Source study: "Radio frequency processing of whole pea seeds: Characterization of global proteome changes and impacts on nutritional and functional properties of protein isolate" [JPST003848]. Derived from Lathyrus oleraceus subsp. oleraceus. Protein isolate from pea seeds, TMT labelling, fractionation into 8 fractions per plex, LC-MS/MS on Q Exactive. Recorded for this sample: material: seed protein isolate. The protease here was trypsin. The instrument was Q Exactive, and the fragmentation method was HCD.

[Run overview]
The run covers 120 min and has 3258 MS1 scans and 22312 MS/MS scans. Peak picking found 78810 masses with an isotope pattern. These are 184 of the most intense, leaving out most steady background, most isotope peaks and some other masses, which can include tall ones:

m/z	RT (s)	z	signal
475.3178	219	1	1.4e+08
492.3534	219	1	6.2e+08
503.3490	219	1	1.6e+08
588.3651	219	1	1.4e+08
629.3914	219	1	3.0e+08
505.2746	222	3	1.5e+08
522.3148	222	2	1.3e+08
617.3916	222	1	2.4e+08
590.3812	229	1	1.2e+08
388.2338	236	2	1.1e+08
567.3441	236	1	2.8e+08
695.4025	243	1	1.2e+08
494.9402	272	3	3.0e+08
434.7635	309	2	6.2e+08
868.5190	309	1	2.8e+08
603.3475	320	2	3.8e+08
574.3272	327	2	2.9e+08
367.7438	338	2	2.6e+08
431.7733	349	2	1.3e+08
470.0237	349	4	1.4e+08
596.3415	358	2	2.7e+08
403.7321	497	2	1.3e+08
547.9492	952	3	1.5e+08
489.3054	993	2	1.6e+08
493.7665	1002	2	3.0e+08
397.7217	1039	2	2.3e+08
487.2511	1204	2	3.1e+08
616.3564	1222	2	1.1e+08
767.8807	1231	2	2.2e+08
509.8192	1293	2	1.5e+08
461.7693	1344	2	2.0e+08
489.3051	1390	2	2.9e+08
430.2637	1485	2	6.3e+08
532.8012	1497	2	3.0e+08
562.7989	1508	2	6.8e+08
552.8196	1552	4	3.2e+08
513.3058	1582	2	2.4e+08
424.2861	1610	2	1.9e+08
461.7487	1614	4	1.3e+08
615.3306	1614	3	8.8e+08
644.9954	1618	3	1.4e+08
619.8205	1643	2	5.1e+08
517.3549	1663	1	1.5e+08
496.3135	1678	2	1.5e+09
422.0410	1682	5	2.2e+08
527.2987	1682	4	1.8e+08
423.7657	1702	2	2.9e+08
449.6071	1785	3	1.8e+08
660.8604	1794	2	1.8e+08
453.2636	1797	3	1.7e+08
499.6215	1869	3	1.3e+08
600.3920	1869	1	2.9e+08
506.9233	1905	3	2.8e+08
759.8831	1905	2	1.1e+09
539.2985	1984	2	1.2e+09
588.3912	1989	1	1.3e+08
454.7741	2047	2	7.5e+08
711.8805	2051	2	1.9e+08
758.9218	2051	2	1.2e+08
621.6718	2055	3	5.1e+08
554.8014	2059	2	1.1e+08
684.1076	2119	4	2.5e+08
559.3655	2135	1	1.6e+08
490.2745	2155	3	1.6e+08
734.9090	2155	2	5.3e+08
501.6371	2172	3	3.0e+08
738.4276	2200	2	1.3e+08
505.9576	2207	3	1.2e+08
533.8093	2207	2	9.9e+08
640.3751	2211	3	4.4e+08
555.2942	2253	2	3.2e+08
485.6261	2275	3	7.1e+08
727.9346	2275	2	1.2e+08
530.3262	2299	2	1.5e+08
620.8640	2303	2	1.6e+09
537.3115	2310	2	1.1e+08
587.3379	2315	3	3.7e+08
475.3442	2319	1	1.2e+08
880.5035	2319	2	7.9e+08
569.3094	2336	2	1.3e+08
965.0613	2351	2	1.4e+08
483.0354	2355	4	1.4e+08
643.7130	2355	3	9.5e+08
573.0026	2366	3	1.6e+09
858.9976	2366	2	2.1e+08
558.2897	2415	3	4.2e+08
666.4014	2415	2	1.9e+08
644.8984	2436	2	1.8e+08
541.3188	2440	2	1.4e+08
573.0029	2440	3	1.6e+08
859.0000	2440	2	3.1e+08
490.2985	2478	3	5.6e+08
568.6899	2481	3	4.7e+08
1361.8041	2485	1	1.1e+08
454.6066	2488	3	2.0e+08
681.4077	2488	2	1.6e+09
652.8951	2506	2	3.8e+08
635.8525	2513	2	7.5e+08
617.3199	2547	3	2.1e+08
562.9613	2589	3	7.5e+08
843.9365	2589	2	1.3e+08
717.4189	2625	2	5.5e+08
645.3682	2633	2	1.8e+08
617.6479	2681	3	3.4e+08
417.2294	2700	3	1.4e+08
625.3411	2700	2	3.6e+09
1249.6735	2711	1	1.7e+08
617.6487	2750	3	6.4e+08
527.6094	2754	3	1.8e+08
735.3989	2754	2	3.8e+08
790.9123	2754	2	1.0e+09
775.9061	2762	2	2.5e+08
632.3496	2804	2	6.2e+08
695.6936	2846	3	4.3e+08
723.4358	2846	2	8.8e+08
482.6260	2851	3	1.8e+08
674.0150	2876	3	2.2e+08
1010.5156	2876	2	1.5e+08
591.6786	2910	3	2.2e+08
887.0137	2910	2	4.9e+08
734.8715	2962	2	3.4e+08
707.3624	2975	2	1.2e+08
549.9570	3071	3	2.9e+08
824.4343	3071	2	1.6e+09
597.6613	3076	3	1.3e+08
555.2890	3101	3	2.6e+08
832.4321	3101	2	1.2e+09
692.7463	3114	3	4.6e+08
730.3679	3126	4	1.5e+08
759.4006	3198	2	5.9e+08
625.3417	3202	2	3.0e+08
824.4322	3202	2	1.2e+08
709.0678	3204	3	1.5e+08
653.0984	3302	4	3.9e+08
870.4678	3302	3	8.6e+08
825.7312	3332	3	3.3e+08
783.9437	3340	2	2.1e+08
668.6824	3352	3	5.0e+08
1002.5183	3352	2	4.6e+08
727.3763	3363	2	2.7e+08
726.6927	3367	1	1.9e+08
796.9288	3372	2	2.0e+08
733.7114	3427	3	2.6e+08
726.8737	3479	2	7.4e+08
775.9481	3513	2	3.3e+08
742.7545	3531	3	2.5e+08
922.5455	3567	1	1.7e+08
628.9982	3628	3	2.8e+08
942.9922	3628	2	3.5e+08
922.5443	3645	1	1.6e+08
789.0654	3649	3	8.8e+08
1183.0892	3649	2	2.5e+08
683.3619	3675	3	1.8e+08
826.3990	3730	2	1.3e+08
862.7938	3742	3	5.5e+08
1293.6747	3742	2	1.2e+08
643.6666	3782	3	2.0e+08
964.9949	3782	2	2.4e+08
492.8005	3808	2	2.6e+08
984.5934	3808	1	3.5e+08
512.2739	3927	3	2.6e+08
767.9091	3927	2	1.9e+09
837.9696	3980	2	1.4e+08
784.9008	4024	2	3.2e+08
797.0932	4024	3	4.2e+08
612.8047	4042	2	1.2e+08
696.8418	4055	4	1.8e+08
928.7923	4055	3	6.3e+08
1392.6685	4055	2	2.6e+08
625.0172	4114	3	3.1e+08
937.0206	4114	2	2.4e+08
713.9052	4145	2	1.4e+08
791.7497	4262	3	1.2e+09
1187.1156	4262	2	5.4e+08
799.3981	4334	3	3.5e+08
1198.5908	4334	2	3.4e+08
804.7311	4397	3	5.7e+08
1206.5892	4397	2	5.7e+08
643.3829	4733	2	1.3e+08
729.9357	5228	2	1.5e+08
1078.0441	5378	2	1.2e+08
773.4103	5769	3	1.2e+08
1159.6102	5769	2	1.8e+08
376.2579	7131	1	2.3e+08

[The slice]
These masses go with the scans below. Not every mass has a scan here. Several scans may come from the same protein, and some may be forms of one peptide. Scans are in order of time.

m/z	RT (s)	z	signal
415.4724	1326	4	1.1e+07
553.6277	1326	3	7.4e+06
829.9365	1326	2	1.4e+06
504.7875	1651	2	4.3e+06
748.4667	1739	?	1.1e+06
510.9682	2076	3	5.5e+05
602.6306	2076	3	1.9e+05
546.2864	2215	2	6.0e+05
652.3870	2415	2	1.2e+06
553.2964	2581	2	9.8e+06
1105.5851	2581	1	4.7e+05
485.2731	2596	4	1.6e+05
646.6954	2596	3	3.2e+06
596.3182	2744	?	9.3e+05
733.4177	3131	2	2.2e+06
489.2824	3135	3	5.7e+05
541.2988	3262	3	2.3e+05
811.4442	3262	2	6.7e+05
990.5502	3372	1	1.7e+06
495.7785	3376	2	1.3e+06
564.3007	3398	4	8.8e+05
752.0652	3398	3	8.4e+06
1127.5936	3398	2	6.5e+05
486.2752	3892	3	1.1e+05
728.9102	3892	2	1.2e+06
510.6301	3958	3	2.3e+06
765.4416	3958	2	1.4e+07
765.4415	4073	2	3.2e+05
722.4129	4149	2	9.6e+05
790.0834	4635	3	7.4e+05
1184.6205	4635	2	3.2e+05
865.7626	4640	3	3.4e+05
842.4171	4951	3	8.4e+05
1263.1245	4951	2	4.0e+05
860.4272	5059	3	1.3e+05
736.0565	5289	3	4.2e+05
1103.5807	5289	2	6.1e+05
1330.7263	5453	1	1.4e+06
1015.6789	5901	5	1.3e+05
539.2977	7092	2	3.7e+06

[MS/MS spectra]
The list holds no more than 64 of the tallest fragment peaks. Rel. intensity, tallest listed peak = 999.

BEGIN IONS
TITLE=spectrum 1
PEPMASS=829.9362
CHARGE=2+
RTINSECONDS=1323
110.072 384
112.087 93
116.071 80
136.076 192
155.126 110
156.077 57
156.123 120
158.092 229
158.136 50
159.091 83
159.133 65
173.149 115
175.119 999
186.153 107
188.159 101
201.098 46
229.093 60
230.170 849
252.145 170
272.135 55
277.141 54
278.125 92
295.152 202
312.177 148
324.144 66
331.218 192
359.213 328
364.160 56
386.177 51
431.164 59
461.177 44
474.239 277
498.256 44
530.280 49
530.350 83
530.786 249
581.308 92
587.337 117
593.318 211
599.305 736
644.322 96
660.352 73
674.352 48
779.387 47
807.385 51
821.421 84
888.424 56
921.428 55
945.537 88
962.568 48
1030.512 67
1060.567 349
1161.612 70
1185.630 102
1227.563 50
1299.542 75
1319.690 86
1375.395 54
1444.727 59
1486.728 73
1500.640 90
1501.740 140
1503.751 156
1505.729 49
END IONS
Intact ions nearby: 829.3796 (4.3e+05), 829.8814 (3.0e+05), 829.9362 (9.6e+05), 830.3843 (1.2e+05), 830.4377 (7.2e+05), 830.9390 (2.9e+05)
Interpreted peaks:
y1	175.119
cleaved tag	230.170
y4	599.305
imm H	110.072
b5	1060.567
b1	359.213
b2	474.239
b5^2	530.786
y1-17	158.092
y7^2	593.318
y2-17	295.152
a1	331.218
y2	312.177
DK[TMT6plex]N internal	587.337
y7	1185.630
imm R-17	112.087
b6^2	581.308
b4	945.537
prec-17^2	821.421
imm W	159.091
b6	1161.612
WH internal	324.144
b7^2	674.352
y3	498.256
Peptide: [TMT6plex]-EDK[TMT6plex]NDTWHR [very strong]

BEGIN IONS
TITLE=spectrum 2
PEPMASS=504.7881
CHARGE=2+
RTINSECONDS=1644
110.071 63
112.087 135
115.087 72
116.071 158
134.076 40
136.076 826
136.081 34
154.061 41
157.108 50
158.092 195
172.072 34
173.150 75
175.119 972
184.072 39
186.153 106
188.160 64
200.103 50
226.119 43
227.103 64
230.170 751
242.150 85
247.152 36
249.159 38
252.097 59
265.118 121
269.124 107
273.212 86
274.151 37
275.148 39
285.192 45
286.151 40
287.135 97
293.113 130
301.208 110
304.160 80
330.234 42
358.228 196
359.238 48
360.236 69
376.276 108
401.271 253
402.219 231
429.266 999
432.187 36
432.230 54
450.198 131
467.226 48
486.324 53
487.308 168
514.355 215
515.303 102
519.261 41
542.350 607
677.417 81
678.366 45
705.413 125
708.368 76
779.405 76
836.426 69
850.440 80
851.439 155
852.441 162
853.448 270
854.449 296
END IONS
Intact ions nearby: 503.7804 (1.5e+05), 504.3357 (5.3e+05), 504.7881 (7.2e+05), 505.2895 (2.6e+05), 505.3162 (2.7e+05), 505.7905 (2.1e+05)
Interpreted peaks:
b3	429.266
y1	175.119
imm Y	136.076
cleaved tag	230.170
b4	542.350
a3	401.271
a4	514.355
b2	358.228
y1-17	158.092
imm R-17	112.087
y3-17	450.198
YE internal	293.113
b5	705.413
YE-28 internal	265.118
b1	301.208
y2-17	287.135
a1	273.212
GAI internal	242.150
a5	677.417
y2	304.160
y6	708.368
y1-18	157.108
y3	467.226
a2	330.234
y2-18	286.151
Peptide: [TMT6plex]-AGAIYER [very strong]

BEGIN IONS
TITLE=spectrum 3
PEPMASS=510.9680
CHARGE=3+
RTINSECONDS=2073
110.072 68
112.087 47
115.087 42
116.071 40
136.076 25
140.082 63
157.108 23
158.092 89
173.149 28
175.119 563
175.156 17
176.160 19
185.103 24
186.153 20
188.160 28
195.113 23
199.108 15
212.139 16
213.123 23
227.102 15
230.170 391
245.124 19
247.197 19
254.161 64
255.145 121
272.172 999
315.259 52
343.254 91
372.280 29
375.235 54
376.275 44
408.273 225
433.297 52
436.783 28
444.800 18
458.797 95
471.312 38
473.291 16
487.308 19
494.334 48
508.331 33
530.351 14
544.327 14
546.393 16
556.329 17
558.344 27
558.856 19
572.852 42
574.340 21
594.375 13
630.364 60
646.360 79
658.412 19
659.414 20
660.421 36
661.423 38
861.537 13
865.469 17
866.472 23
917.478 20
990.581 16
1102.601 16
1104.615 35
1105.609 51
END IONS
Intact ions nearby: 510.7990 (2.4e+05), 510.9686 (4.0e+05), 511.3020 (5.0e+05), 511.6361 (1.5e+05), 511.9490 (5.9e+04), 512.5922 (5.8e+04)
Interpreted peaks:
y2	272.172
y1	175.119
cleaved tag	230.170
b3^2	408.273
y2-17	255.145
b4^2	458.797
b1	343.254
y1-17	158.092
y2-18	254.161
b7^2	630.364
a1	315.259
imm R-17	112.087
b6^2	572.852
b5^2	508.331
y1-18	157.108
K[TMT6plex]DT internal	574.340
K[TMT6plex]DT-18 internal	556.329
K[TMT6plex]D internal	473.291
Peptide: [TMT6plex]-IK[TMT6plex]DTVEDPR [very strong]

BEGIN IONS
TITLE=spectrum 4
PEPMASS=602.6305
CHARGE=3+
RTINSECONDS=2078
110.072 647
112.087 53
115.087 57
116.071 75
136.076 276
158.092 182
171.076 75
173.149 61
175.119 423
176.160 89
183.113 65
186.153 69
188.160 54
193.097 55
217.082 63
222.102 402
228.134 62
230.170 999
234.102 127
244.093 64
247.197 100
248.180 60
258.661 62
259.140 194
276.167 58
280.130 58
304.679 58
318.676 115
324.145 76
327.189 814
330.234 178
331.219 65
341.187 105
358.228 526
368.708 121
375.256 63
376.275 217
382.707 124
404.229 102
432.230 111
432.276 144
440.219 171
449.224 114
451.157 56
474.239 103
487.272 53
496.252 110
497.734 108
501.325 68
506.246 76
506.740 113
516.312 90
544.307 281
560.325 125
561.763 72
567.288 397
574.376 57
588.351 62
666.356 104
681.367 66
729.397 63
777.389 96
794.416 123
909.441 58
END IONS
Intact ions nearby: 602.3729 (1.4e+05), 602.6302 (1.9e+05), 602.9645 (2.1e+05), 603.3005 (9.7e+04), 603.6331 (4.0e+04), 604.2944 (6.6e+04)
Interpreted peaks:
cleaved tag	230.170
imm H	110.072
b1	358.228
y1	175.119
y5	567.288
b2	544.307
imm Y	136.076
y2-17	259.140
y1-17	158.092
a1	330.234
b5-18^2	440.219
b4-18^2	382.707
y7	794.416
b5^2	449.224
b6^2	506.740
y4	496.252
b6-18^2	497.734
b3^2	341.187
y6	666.356
y7-17	777.389
a2	516.312
WH internal	324.145
b7-18^2	561.763
b3	681.367
DQ internal	244.093
TD internal	217.082
QV internal	228.134
y8	909.441
y2	276.167
imm R-17	112.087
Peptide: [TMT6plex]-QWHTDDQVAGYTR [very strong]

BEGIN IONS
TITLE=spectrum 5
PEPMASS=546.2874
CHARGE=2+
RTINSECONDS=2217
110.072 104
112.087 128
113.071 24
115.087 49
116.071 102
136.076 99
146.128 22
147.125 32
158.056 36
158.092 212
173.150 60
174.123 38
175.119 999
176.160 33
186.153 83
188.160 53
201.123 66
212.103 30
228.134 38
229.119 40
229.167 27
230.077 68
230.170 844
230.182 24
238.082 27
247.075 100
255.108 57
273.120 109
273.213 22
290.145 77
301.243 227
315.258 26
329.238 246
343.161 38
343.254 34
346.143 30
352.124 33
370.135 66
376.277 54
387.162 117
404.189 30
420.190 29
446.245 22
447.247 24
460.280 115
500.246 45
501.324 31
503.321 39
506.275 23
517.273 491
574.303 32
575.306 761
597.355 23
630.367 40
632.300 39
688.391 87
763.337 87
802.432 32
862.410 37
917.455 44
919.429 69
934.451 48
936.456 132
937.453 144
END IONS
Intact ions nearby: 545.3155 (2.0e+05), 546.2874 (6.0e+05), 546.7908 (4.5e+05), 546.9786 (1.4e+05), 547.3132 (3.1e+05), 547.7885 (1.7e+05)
Interpreted peaks:
y1	175.119
cleaved tag	230.170
b3	575.306
y4	517.273
b1	329.238
a1	301.243
y1-17	158.092
imm R-17	112.087
y3-17	387.162
b2	460.280
y2-17	273.120
MD internal	247.075
b4	688.391
y6	763.337
y2	290.145
ND internal	230.077
DI-28 internal	201.123
y4-17	500.246
b6	917.455
DI internal	229.119
y5	632.300
DIN internal	343.161
IN internal	228.134
b5	802.432
y3	404.189
Peptide: [TMT6plex]-VMDINDR [strong]

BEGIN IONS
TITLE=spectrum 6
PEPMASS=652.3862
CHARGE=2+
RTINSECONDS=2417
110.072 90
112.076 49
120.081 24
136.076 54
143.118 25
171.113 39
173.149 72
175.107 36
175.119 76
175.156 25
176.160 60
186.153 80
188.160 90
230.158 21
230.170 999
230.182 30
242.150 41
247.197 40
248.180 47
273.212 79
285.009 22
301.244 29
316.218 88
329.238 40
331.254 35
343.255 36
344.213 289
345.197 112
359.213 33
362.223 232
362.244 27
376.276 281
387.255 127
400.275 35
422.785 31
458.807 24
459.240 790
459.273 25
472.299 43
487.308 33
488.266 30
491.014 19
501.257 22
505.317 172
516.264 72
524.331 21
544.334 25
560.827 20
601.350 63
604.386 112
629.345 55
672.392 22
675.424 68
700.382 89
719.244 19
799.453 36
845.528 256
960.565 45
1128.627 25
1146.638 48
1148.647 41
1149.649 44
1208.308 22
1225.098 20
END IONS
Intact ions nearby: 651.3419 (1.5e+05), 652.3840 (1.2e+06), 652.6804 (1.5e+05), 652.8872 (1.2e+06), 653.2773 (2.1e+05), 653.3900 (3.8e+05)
Interpreted peaks:
cleaved tag	230.170
b2	459.240
b1	344.213
y1	376.276
y6	845.528
y2	505.317
y3	604.386
b5	700.382
a1	316.218
b3	516.264
y4	675.424
a4	601.350
b4	629.345
y7	960.565
GLA internal	242.150
GL internal	171.113
b6	799.453
y2-18	487.308
a3	488.266
GL-28 internal	143.118
a5	672.392
Peptide: [TMT6plex]-NN[Deamidated]GLAVEK[TMT6plex] [very strong]

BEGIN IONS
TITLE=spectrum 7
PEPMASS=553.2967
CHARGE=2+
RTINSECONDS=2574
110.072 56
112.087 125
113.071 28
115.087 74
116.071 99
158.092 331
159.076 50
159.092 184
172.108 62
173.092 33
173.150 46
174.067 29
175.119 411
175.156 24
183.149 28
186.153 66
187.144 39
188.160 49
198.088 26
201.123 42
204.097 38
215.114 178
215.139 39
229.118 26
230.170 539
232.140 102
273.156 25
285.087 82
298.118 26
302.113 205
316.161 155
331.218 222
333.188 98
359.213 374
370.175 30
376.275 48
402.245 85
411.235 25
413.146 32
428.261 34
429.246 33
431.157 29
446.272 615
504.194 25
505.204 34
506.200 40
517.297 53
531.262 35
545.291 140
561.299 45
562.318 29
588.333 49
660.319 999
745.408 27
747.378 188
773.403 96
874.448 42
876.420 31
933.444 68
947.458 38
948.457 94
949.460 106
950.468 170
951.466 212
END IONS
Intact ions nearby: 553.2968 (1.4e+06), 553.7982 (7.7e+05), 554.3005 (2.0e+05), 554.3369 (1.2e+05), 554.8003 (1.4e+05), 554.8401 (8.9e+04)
Interpreted peaks:
b3	660.319
y4	446.272
cleaved tag	230.170
y1	175.119
b1	359.213
y1-17	158.092
a1	331.218
WD internal	302.113
y6	747.378
imm W	159.092
y2-17	215.114
y3-17	316.161
b2	545.291
imm R-17	112.087
y2	232.140
y3	333.188
b4	773.403
a2	517.297
TG internal	159.076
y5	561.299
b5	874.448
DI-28 internal	201.123
IT-28 internal	187.144
IT internal	215.139
y4-18	428.261
y4-17	429.246
a4	745.408
DI internal	229.118
Peptide: [TMT6plex]-EWDITGR [very strong]

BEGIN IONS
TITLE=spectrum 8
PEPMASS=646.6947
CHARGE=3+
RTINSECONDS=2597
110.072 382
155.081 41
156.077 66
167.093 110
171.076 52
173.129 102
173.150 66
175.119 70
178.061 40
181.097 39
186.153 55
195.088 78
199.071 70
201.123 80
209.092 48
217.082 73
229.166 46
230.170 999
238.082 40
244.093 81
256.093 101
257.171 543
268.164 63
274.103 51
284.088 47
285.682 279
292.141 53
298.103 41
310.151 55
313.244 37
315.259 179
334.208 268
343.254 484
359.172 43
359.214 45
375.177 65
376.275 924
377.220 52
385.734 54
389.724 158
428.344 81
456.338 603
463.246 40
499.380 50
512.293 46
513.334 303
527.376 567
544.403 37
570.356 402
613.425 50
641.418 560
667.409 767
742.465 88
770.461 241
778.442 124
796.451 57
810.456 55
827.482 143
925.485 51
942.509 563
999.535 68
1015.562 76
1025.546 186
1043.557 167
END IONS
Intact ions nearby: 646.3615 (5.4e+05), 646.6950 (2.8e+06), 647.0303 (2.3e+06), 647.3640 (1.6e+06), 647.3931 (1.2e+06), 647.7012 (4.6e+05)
Interpreted peaks:
cleaved tag	230.170
y1	376.275
y4	667.409
b2	456.338
b3	527.376
b7	942.509
b4	641.418
y2^2	257.171
b1	343.254
y3	570.356
imm H	110.072
y2	513.334
y3^2	285.682
y4^2	334.208
b5	770.461
b8-18	1025.546
a1	315.259
b8	1043.557
y5-18^2	389.724
b6	827.482
y5-18	778.442
GH-28 internal	167.093
TV-28 internal	173.129
GDT-18 internal	256.093
a5	742.465
NE internal	244.093
a2	428.344
TV internal	201.123
GH internal	195.088
a8	1015.562
DT internal	217.082
DT-18 internal	199.071
y5	796.451
b6-17	810.456
PGH internal	292.141
GDT internal	274.103
b7-17	925.485
a3	499.380
a4	613.425
PG internal	155.081
Peptide: [TMT6plex]-LLANEGDTVEPGHK[TMT6plex] [very strong]

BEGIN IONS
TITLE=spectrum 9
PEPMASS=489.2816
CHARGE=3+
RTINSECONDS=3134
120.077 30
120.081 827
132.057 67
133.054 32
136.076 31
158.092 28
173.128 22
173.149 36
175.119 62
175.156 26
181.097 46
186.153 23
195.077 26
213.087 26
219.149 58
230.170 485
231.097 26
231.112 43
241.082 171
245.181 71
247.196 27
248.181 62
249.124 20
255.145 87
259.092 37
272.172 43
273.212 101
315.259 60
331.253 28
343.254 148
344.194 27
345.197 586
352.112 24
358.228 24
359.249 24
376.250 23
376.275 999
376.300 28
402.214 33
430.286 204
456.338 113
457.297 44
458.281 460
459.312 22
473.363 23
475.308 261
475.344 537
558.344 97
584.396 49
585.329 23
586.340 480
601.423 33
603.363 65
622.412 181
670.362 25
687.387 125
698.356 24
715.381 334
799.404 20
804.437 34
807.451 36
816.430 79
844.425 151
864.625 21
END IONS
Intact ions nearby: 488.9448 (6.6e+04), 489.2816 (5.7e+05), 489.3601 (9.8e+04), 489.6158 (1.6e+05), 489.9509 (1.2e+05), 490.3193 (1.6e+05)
Interpreted peaks:
y1	376.275
imm F	120.081
b1	345.197
y2	475.344
cleaved tag	230.170
b3	586.340
b2	458.281
b4	715.381
a2	430.286
y3	622.412
EE-18 internal	241.082
b5	844.425
a4	687.387
a3	558.344
a5	816.430
EE internal	259.092
EE-28 internal	231.097
b4-17	698.356
y1-17	359.249
Peptide: [TMT6plex]-DLQEEFVK[TMT6plex] [very strong]

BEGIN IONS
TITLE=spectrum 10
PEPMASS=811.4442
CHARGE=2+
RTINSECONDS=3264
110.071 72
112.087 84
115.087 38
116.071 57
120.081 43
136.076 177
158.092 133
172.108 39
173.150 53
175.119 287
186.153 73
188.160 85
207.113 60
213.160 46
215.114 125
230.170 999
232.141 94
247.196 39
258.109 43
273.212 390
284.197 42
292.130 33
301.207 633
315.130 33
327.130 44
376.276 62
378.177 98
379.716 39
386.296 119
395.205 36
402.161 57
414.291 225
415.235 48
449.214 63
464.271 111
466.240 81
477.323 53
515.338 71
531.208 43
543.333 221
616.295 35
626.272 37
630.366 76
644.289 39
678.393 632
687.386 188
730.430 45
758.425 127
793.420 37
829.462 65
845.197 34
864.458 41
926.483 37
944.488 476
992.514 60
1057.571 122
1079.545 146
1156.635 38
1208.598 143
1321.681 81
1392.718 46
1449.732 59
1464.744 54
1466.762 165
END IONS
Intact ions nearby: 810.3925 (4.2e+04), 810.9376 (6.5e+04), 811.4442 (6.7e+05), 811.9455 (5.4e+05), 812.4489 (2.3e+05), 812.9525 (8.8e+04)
Interpreted peaks:
cleaved tag	230.170
b1	301.207
y6	678.393
b8	944.488
a1	273.212
y1	175.119
b2	414.291
b3	543.333
b5	687.386
imm Y	136.076
y11	1079.545
y12	1208.598
y1-17	158.092
b6	758.425
y2-17	215.114
b9	1057.571
a2	386.296
y3-17	378.177
y2	232.141
imm R-17	112.087
y13	1321.681
y4	466.240
b4	630.366
a3	515.338
b7	829.462
y4-17	449.214
y10	992.514
LV internal	213.160
a6	730.430
AAD internal	258.109
LVA internal	284.197
y8	864.458
b10	1156.635
b8-18	926.483
y7	793.420
y3	395.205
GAAD internal	315.130
AYG internal	292.130
Peptide: [TMT6plex]-AIESGAADLVAYGR [very strong]

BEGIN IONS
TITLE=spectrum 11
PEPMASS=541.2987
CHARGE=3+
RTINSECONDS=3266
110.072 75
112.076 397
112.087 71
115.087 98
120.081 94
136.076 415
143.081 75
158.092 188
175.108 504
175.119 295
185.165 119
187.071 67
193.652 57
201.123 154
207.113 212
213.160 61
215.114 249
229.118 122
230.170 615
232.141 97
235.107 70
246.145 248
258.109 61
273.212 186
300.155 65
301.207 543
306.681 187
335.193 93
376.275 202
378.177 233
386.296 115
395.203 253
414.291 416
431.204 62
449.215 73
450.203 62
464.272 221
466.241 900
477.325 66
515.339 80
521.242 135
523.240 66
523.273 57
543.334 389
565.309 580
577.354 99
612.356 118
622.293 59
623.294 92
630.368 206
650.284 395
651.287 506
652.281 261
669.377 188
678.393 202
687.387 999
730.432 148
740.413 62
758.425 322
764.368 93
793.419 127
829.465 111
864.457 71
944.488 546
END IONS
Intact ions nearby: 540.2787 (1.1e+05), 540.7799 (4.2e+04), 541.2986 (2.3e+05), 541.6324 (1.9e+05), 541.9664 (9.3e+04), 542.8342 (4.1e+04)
Same neutral mass as scan 10, at another charge and at about the same time. Recurring here: that scan's b8, y1, y2, y3, y4, y6, y7 and y8.
Interpreted peaks:
b5	687.387
y4	466.241
cleaved tag	230.170
y5	565.309
b8	944.488
b1	301.207
b2	414.291
imm Y	136.076
b3	543.334
b6	758.425
y1	175.119
y3	395.203
y2-17	215.114
y3-17	378.177
AY-28 internal	207.113
b4	630.368
y6	678.393
y1-17	158.092
b5-18	669.377
a1	273.212
DL-28 internal	201.123
a6	730.432
y7	793.419
DL internal	229.118
LV-28 internal	185.165
b4-18	612.356
a2	386.296
b7	829.465
AA-28 internal	115.087
y2	232.141
a3	515.339
AA internal	143.081
y4-17	449.215
y8	864.457
imm R-17	112.087
AY internal	235.107
AD internal	187.071
ADL internal	300.155
b6-18	740.413
AAD internal	258.109
LV internal	213.160
Peptide: [TMT6plex]-AIESGAADLVAYGR [very strong]

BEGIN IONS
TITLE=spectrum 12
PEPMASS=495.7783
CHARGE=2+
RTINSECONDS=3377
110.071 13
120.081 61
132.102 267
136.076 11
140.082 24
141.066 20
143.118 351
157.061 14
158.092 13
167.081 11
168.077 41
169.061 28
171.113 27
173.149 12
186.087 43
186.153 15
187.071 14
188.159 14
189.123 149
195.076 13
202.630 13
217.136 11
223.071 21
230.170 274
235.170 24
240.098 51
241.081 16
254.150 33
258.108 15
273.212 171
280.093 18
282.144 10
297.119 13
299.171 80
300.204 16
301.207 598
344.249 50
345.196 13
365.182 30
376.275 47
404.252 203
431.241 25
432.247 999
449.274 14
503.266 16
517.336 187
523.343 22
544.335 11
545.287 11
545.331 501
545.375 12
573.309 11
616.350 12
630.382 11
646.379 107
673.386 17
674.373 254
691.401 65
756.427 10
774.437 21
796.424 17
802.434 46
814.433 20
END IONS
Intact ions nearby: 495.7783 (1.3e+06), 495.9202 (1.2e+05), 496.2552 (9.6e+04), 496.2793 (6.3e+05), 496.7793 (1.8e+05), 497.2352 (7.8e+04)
Interpreted peaks:
b2	432.247
b1	301.207
b3	545.331
cleaved tag	230.170
y1	132.102
b4	674.373
a2	404.252
a3	517.336
a1	273.212
y2	189.123
a4	646.379
y3-18	299.171
EQ-18 internal	240.098
b5	802.434
QG internal	186.087
y2-18	171.113
a5	774.437
EQ internal	258.108
QG-28 internal	158.092
Peptide: [TMT6plex]-AMLEQGI [very strong]

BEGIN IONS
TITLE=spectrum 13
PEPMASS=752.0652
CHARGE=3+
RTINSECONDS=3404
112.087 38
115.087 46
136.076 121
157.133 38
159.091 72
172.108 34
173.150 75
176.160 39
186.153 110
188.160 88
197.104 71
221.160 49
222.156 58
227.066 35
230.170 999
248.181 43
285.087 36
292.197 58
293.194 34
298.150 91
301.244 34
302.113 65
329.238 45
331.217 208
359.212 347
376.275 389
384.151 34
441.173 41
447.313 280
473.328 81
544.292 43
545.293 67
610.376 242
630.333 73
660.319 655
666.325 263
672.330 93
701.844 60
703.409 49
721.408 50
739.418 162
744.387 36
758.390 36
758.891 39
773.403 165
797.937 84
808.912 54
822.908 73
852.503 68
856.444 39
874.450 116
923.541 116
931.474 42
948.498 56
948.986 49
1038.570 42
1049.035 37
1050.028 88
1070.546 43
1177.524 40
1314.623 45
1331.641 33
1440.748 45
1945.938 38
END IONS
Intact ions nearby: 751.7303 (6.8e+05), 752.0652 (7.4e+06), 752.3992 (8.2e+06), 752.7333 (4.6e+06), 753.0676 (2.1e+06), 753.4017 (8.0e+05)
Compared with scan 7, the neutral mass is about 1148.59 Da heavier. The peaks in common include that scan's b1, b2, b3, b4 and b5.
Interpreted peaks:
cleaved tag	230.170
b3	660.319
y1	376.275
b1	359.212
y2	447.313
b9^2	666.325
y3	610.376
a1	331.217
b4	773.403
y4	739.418
imm Y	136.076
b5	874.450
y6	923.541
y12^2	797.937
b12^2	822.908
imm W	159.091
y5	852.503
b2	545.293
WD internal	302.113
b10^2	701.844
y14^2	948.498
y4-18	721.408
b9-17	1314.623
b7^2	544.292
b7-17	1070.546
b6	931.474
y7	1038.570
b11^2 iso1	758.891
b5-18	856.444
imm R-17	112.087
b11^2	758.390
b9	1331.641
Peptide: [TMT6plex]-EWDITGREDAIEYAK[TMT6plex] [very strong]

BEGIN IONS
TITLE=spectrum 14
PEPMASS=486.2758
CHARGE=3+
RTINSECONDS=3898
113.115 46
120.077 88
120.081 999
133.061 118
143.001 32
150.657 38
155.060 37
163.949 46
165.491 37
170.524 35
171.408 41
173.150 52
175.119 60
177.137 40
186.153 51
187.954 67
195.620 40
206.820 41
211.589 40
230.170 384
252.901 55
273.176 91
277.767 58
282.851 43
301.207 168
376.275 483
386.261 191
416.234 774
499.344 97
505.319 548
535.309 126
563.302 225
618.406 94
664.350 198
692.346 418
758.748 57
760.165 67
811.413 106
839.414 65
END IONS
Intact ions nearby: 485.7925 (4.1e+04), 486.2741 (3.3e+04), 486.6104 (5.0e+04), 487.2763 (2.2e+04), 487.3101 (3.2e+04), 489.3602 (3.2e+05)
Interpreted peaks:
imm F	120.081
b2	416.234
y2	505.319
y1	376.275
b4	692.346
cleaved tag	230.170
b3	563.302
a4	664.350
b1	301.207
a3	535.309
a5	811.413
y3	618.406
b5	839.414
Peptide: [TMT6plex]-ADFEFLEK[TMT6plex] [very strong]

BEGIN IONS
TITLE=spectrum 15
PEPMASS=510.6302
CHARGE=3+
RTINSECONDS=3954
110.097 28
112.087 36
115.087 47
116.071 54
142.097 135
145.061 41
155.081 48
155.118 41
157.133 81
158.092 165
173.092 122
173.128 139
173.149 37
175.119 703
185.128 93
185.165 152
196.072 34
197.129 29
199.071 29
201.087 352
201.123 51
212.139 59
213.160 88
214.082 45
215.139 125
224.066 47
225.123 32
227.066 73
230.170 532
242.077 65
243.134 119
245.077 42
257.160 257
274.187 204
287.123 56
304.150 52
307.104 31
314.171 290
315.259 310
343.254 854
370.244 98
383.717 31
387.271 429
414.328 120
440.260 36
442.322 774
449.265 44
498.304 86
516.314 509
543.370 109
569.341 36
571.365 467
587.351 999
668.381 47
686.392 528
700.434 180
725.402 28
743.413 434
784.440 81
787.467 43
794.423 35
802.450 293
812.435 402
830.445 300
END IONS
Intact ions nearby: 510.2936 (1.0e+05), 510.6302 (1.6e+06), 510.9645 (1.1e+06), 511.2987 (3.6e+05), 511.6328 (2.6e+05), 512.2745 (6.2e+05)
Interpreted peaks:
y5	587.351
b1	343.254
b2	442.322
y1	175.119
cleaved tag	230.170
b4	686.392
y4	516.314
b3	571.365
b5	743.413
y3	387.271
b6-18	812.435
AE internal	201.087
a1	315.259
b6	830.445
a6	802.450
LAE internal	314.171
y2-17	257.160
y2	274.187
y6	700.434
y1-17	158.092
LV-28 internal	185.165
SL-28 internal	173.128
EL-28 internal	215.139
AE-28 internal	173.092
a2	414.328
EL internal	243.134
a3	543.370
y3-17	370.244
LA internal	185.128
LV internal	213.160
y4-18	498.304
LA-28 internal	157.133
ED-18 internal	227.066
SL internal	201.123
b4-18	668.381
y7	787.467
ED internal	245.077
GS internal	145.061
imm R-17	112.087
y5-18	569.341
EL-18 internal	225.123
b5-18	725.402
Peptide: [TMT6plex]-LVEDGSLAELVR [very strong]

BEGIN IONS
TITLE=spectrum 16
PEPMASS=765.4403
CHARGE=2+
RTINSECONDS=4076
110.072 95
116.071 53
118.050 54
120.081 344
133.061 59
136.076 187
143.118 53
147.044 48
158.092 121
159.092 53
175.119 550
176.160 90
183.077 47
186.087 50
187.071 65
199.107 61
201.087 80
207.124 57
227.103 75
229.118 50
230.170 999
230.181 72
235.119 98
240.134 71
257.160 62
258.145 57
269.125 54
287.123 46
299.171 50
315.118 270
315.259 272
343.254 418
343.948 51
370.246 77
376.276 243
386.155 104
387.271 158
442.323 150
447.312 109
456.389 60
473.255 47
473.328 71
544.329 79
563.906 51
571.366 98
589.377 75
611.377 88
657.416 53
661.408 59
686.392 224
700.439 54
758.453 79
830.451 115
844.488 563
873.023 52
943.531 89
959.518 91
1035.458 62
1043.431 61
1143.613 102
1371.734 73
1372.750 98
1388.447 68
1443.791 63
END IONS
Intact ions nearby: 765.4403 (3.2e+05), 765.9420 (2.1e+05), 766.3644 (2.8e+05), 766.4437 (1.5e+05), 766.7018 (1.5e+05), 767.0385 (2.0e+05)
Same neutral mass as scan 15, at another charge, but 2 min later. Recurring here: scan 15's b1, b2, b3, b4, b6, y1, y3 and y6.
Interpreted peaks:
cleaved tag	230.170
y8	844.488
y1	175.119
b1	343.254
a1	315.259
b4	686.392
y3	387.271
b2	442.323
y1-17	158.092
b6	830.451
b9	1143.613
b3	571.366
y9	959.518
b7	943.531
y3-17	370.246
GSL-18 internal	240.134
y2-17	257.160
GSL internal	258.145
y6	700.439
Peptide: [TMT6plex]-LVEDGSLAELVR [very strong]

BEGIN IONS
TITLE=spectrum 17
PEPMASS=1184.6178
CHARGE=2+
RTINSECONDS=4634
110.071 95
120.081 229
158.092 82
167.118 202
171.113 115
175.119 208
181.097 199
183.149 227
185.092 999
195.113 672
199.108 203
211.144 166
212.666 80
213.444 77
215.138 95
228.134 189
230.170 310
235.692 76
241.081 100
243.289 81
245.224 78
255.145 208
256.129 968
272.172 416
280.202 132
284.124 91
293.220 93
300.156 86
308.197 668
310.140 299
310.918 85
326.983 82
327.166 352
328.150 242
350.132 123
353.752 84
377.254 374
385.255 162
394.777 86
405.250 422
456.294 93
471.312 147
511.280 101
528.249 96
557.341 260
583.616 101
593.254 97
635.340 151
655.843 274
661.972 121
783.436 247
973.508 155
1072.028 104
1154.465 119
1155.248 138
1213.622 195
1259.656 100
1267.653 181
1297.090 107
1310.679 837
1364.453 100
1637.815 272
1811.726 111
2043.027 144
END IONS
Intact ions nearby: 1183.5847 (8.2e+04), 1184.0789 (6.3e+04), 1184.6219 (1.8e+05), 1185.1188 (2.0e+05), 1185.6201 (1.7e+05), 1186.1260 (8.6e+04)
Interpreted peaks:
b2	185.092
b3	256.129
y12	1310.679
PP internal	195.113
PPL internal	308.197
PPPL internal	405.250
y2	272.172
b4	327.166
PTE-18 internal	310.140
y12^2	655.843
y15	1637.815
y5	557.341
y7	783.436
PTE internal	328.150
PL-28 internal	183.149
y2-17	255.145
y1	175.119
PT internal	199.108
PP-28 internal	167.118
PT-18 internal	181.097
y11	1213.622
a3	228.134
PL internal	211.144
y3	385.255
PPLPTE internal	635.340
PT-28 internal	171.113
PPTTM internal	528.249
y4	456.294
PTT internal	300.156
y1-17	158.092
Peptide: [Acetyl]-AAAAPPPLPTEPPTTMPETALPR [very strong]

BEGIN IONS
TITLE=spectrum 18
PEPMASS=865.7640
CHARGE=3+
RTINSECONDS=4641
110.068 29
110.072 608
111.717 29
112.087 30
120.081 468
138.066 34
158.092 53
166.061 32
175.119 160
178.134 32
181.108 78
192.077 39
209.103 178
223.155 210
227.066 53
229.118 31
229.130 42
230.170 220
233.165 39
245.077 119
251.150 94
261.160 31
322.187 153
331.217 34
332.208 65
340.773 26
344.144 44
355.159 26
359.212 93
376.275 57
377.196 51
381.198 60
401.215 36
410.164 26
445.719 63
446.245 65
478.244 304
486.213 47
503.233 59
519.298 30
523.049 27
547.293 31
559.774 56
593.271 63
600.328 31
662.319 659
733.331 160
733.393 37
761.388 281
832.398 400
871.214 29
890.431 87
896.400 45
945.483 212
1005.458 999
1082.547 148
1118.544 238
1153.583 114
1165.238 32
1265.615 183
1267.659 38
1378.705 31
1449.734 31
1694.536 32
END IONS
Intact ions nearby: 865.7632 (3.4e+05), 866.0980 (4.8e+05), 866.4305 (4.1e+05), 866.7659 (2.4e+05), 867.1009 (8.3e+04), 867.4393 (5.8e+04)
Interpreted peaks:
b7	1005.458
b4	662.319
imm H	110.072
imm F	120.081
y8-64	832.398
y4	478.244
b5	761.388
b8	1118.544
cleaved tag	230.170
y9-64	945.483
HI-28 internal	223.155
b9	1265.615
AH internal	209.103
y7-64	733.331
y1	175.119
IAH internal	322.187
y10-64	1082.547
ED internal	245.077
y11-64	1153.583
HI internal	251.150
b1	359.212
b6	890.431
AH-28 internal	181.108
b2	446.245
y5	593.271
ED-18 internal	227.066
y1-17	158.092
y3	377.196
y8	896.400
DVE internal	344.144
y2-17	229.130
LF-28 internal	233.165
a5	733.393
a1	331.217
b10	1378.705
VE internal	229.118
LF internal	261.160
b11	1449.734
b3	547.293
imm R-17	112.087
a3	519.298
Peptide: [TMT6plex]-ESTDVEDLFIAHIVGM[Oxidation]DTMAR [very strong]

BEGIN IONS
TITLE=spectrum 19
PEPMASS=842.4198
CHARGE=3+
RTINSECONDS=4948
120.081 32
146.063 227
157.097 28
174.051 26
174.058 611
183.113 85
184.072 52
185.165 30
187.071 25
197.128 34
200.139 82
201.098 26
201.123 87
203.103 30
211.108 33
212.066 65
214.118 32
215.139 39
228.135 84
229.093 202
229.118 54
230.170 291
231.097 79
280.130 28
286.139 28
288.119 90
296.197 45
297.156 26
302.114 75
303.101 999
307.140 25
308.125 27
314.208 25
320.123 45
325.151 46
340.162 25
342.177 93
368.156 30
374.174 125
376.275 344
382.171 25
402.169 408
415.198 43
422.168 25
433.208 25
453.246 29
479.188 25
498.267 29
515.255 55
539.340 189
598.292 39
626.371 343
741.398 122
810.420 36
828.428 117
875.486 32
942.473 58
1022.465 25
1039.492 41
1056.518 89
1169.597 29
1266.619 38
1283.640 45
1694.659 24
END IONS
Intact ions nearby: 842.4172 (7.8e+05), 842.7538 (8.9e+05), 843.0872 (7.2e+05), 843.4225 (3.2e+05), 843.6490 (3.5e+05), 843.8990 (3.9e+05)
Interpreted peaks:
b2	303.101
b1	174.058
b3	402.169
y1	376.275
y3	626.371
cleaved tag	230.170
a1	146.063
NN internal	229.093
y2	539.340
a3	374.174
y4	741.398
y5	828.428
NNI internal	342.177
TEG internal	288.119
y7	1056.518
EV-28 internal	201.123
NI internal	228.135
NI-28 internal	200.139
TE internal	231.097
y6	942.473
b4	515.255
EV internal	229.118
y9	1283.640
VIT-18 internal	296.197
y7-17	1039.492
IT internal	215.139
b5-18	598.292
y9-17	1266.619
y5-18	810.420
IT-18 internal	197.128
EV-18 internal	211.108
VN internal	214.118
TE-28 internal	203.103
y8	1169.597
EGV internal	286.139
GV internal	157.097
NN-28 internal	201.098
EG internal	187.071
VIT internal	314.208
Peptide: [Acetyl]-MEVITEGVNNININNSDSYK[TMT6plex] [very strong]

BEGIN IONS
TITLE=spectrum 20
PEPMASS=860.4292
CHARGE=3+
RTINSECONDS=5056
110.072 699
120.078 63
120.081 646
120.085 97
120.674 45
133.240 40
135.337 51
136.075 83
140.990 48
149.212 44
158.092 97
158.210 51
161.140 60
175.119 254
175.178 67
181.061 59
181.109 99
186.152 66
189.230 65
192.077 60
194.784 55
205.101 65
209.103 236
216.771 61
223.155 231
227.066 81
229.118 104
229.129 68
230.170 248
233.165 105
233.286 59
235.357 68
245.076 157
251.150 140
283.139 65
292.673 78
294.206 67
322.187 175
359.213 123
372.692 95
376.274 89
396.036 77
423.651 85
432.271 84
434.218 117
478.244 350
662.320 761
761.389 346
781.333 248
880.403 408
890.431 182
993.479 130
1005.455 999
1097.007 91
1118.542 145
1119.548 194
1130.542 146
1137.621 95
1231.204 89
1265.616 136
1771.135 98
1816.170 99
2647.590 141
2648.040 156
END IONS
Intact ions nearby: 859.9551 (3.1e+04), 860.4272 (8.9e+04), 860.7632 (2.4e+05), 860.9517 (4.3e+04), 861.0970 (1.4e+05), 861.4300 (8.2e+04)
Compared with scan 18, this peptide measures about 16.00 Da lighter. Recurring here: that scan's b4, b5, b6, b7, b8, b9, y1 and y4. Shifted by that mass: that scan's y8 to 880.403.
Interpreted peaks:
b7	1005.455
b4	662.320
imm H	110.072
imm F	120.081
y8	880.403
y4	478.244
b5	761.389
y1	175.119
y7	781.333
cleaved tag	230.170
AH internal	209.103
HI-28 internal	223.155
b8 iso1	1119.548
b6	890.431
IAH internal	322.187
ED internal	245.076
y10	1130.542
b8	1118.542
HI internal	251.150
b9	1265.616
y9	993.479
b1	359.213
VE internal	229.118
AH-28 internal	181.109
y1-17	158.092
ED-18 internal	227.066
y2-17	229.129
Peptide: [TMT6plex]-ESTDVEDLFIAHIVGMDTMAR [very strong]

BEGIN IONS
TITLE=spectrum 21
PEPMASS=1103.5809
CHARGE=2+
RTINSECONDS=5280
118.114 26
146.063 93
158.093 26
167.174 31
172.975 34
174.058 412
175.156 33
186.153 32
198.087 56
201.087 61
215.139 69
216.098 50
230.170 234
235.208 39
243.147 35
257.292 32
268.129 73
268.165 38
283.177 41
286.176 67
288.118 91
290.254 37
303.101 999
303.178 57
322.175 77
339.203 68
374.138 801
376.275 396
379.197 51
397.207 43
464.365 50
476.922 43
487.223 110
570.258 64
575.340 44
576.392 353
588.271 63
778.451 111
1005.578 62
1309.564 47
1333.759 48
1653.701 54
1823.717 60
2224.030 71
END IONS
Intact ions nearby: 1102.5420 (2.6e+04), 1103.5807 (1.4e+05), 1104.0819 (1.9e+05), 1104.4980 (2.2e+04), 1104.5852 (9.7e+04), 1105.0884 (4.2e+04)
Interpreted peaks:
b2	303.101
b3	374.138
b1	174.058
y1	376.275
y3	576.392
cleaved tag	230.170
y5	778.451
b4	487.223
a1	146.063
TEG internal	288.118
IT internal	215.139
AIT internal	286.176
b5-18	570.258
b5	588.271
y7	1005.578
EA internal	201.087
NT-18 internal	198.087
NT internal	216.098
y10	1333.759
AIT-18 internal	268.165
Peptide: [Acetyl]-MEAITEGVNTINISDSIK[TMT6plex] [very strong]

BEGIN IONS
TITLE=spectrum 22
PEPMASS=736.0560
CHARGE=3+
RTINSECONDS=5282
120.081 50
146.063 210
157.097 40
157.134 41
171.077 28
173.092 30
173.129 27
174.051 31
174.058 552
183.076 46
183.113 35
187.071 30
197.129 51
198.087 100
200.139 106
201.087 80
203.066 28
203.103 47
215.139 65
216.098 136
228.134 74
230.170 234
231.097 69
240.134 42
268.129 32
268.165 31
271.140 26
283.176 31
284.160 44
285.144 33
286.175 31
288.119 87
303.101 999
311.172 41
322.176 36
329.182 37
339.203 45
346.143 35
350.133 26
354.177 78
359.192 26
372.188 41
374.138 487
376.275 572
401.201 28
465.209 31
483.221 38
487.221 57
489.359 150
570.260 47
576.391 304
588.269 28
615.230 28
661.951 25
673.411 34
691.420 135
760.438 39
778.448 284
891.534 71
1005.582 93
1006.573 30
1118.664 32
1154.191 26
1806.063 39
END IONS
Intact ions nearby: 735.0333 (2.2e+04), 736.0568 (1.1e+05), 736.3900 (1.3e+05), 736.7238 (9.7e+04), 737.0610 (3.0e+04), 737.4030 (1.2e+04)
The same neutral mass as scan 21, at another charge and at about the same time. The peaks in common include scan 21's b2, b3, b4, b5, y1, y3, y5 and y7.
Interpreted peaks:
b2	303.101
y1	376.275
b1	174.058
b3	374.138
y3	576.391
y5	778.448
cleaved tag	230.170
a1	146.063
y2	489.359
NT internal	216.098
y4	691.420
IN-28 internal	200.139
NT-18 internal	198.087
y7	1005.582
TEG internal	288.119
EA internal	201.087
IN internal	228.134
y6	891.534
TE internal	231.097
IT internal	215.139
b4	487.221
IT-18 internal	197.129
b5-18	570.260
TE-28 internal	203.103
EA-18 internal	183.076
NTI-18 internal	311.172
GVNT internal	372.188
GV internal	157.097
y5-18	760.438
NTI internal	329.182
a3	346.143
y4-18	673.411
y8	1118.664
AIT-18 internal	268.165
AIT internal	286.175
EG internal	187.071
EA-28 internal	173.092
ITEG internal	401.201
b5	588.269
SD internal	203.066
GVN internal	271.140
Peptide: [Acetyl]-MEAITEGVNTINISDSIK[TMT6plex] [very strong]

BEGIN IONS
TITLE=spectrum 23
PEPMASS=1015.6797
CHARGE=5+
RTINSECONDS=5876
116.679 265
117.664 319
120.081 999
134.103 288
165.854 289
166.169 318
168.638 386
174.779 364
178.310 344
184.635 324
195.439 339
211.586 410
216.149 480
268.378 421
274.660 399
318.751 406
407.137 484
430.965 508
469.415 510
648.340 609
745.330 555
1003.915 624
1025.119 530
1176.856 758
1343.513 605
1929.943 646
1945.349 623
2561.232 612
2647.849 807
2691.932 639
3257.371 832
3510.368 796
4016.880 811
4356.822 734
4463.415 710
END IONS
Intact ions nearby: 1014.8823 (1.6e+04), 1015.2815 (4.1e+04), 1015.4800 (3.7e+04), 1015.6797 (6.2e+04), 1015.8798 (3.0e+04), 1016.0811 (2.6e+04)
Interpreted peaks: none
Peptide: unidentified

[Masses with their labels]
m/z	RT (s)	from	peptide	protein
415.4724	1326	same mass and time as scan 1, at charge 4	[TMT6plex]-EDK[TMT6plex]NDTWHR	SHSP domain-containing protein (A0A9D4Y754)
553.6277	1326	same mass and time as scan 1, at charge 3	[TMT6plex]-EDK[TMT6plex]NDTWHR	SHSP domain-containing protein (A0A9D4Y754)
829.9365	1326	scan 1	[TMT6plex]-EDK[TMT6plex]NDTWHR	SHSP domain-containing protein (A0A9D4Y754)
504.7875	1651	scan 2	[TMT6plex]-AGAIYER	argininosuccinate synthase (A0A9D4XBQ5)
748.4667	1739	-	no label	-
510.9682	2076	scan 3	[TMT6plex]-IK[TMT6plex]DTVEDPR	dihydrolipoyllysine-residue succinyltransferase (A0A9D4Y522)
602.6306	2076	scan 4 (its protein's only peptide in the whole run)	[TMT6plex]-QWHTDDQVAGYTR	Serine carboxypeptidase-like 12 (A0A9D4XQZ2) (rests on one peptide)
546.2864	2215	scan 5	[TMT6plex]-VMDINDR	formate--tetrahydrofolate ligase (A0A9D4WI23)
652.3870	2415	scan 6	[TMT6plex]-NN[Deamidated]GLAVEK[TMT6plex]	DNA/RNA-binding protein Alba-like domain-containing protein (A0A9D5A237)
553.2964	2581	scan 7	[TMT6plex]-EWDITGR	argininosuccinate synthase (A0A9D4XBQ5)
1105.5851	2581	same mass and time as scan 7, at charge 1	[TMT6plex]-EWDITGR	argininosuccinate synthase (A0A9D4XBQ5)
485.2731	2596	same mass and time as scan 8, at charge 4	[TMT6plex]-LLANEGDTVEPGHK[TMT6plex]	dihydrolipoyllysine-residue succinyltransferase (A0A9D4Y522)
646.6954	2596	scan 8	[TMT6plex]-LLANEGDTVEPGHK[TMT6plex]	dihydrolipoyllysine-residue succinyltransferase (A0A9D4Y522)
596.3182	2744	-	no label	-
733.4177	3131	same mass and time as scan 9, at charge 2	[TMT6plex]-DLQEEFVK[TMT6plex]	argininosuccinate synthase (A0A9D4XBQ5)
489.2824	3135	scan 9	[TMT6plex]-DLQEEFVK[TMT6plex]	argininosuccinate synthase (A0A9D4XBQ5)
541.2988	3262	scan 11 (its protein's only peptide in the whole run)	[TMT6plex]-AIESGAADLVAYGR	12-oxophytodienoate reductase 1 (A0A9D4VYV4) (rests on one peptide)
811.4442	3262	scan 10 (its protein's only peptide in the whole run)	[TMT6plex]-AIESGAADLVAYGR	12-oxophytodienoate reductase 1 (A0A9D4VYV4) (rests on one peptide)
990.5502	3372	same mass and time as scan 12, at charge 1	[TMT6plex]-AMLEQGI	argininosuccinate synthase (A0A9D4XBQ5)
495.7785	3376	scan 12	[TMT6plex]-AMLEQGI	argininosuccinate synthase (A0A9D4XBQ5)
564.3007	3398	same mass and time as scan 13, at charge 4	[TMT6plex]-EWDITGREDAIEYAK[TMT6plex]	argininosuccinate synthase (A0A9D4XBQ5)
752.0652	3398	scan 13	[TMT6plex]-EWDITGREDAIEYAK[TMT6plex]	argininosuccinate synthase (A0A9D4XBQ5)
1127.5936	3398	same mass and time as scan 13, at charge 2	[TMT6plex]-EWDITGREDAIEYAK[TMT6plex]	argininosuccinate synthase (A0A9D4XBQ5)
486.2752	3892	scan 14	[TMT6plex]-ADFEFLEK[TMT6plex]	Xylose isomerase (A0A9D4XA28)
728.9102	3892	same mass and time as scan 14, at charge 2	[TMT6plex]-ADFEFLEK[TMT6plex]	Xylose isomerase (A0A9D4XA28)
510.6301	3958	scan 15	[TMT6plex]-LVEDGSLAELVR	Xylose isomerase (A0A9D4XA28)
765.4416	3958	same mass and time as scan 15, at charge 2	[TMT6plex]-LVEDGSLAELVR	Xylose isomerase (A0A9D4XA28)
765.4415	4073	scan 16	[TMT6plex]-LVEDGSLAELVR	Xylose isomerase (A0A9D4XA28)
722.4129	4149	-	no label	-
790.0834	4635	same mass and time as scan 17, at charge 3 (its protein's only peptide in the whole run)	[Acetyl]-AAAAPPPLPTEPPTTMPETALPR	N-acetyltransferase domain-containing protein (A0A9D4W7K5) (rests on one peptide)
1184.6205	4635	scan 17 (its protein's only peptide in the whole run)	[Acetyl]-AAAAPPPLPTEPPTTMPETALPR	N-acetyltransferase domain-containing protein (A0A9D4W7K5) (rests on one peptide)
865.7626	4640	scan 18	[TMT6plex]-ESTDVEDLFIAHIVGM[Oxidation]DTMAR	Xylose isomerase (A0A9D4XA28)
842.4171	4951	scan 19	[Acetyl]-MEVITEGVNNININNSDSYK[TMT6plex]	a variant or close relative of DNA/RNA-binding protein Alba-like domain-containing protein (A0A9D5A237)
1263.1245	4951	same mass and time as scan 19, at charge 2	[Acetyl]-MEVITEGVNNININNSDSYK[TMT6plex]	a variant or close relative of DNA/RNA-binding protein Alba-like domain-containing protein (A0A9D5A237)
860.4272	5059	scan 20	[TMT6plex]-ESTDVEDLFIAHIVGMDTMAR	Xylose isomerase (A0A9D4XA28)
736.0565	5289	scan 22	[Acetyl]-MEAITEGVNTINISDSIK[TMT6plex]	DNA/RNA-binding protein Alba-like domain-containing protein (A0A9D5A237)
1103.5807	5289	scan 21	[Acetyl]-MEAITEGVNTINISDSIK[TMT6plex]	DNA/RNA-binding protein Alba-like domain-containing protein (A0A9D5A237)
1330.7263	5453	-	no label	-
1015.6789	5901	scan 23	no label	-
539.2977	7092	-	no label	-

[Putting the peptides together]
- Scans 2, 7, 9, 12 and 13: 5 peptides of argininosuccinate synthase (KIW84_042023, A0A9D4XBQ5). These scans cover residues 141-148, 157-163, 225-239 and 472-478 of its 478 residues.
- Scans 3 and 8: 2 peptides of dihydrolipoyllysine-residue succinyltransferase (KIW84_020321, A0A9D4Y522). These scans cover residues 146-159 and 444-452 of its 458 residues.
- Scans 6, 19, 21 and 22: 3 peptides of DNA/RNA-binding protein Alba-like domain-containing protein (KIW84_077050, A0A9D5A237) or of its close relatives.
- Scans 14, 15, 16, 18 and 20: 3 peptides of Xylose isomerase (KIW84_040385, A0A9D4XA28). These scans cover residues 388-408, 416-427 and 446-453 of its 479 residues.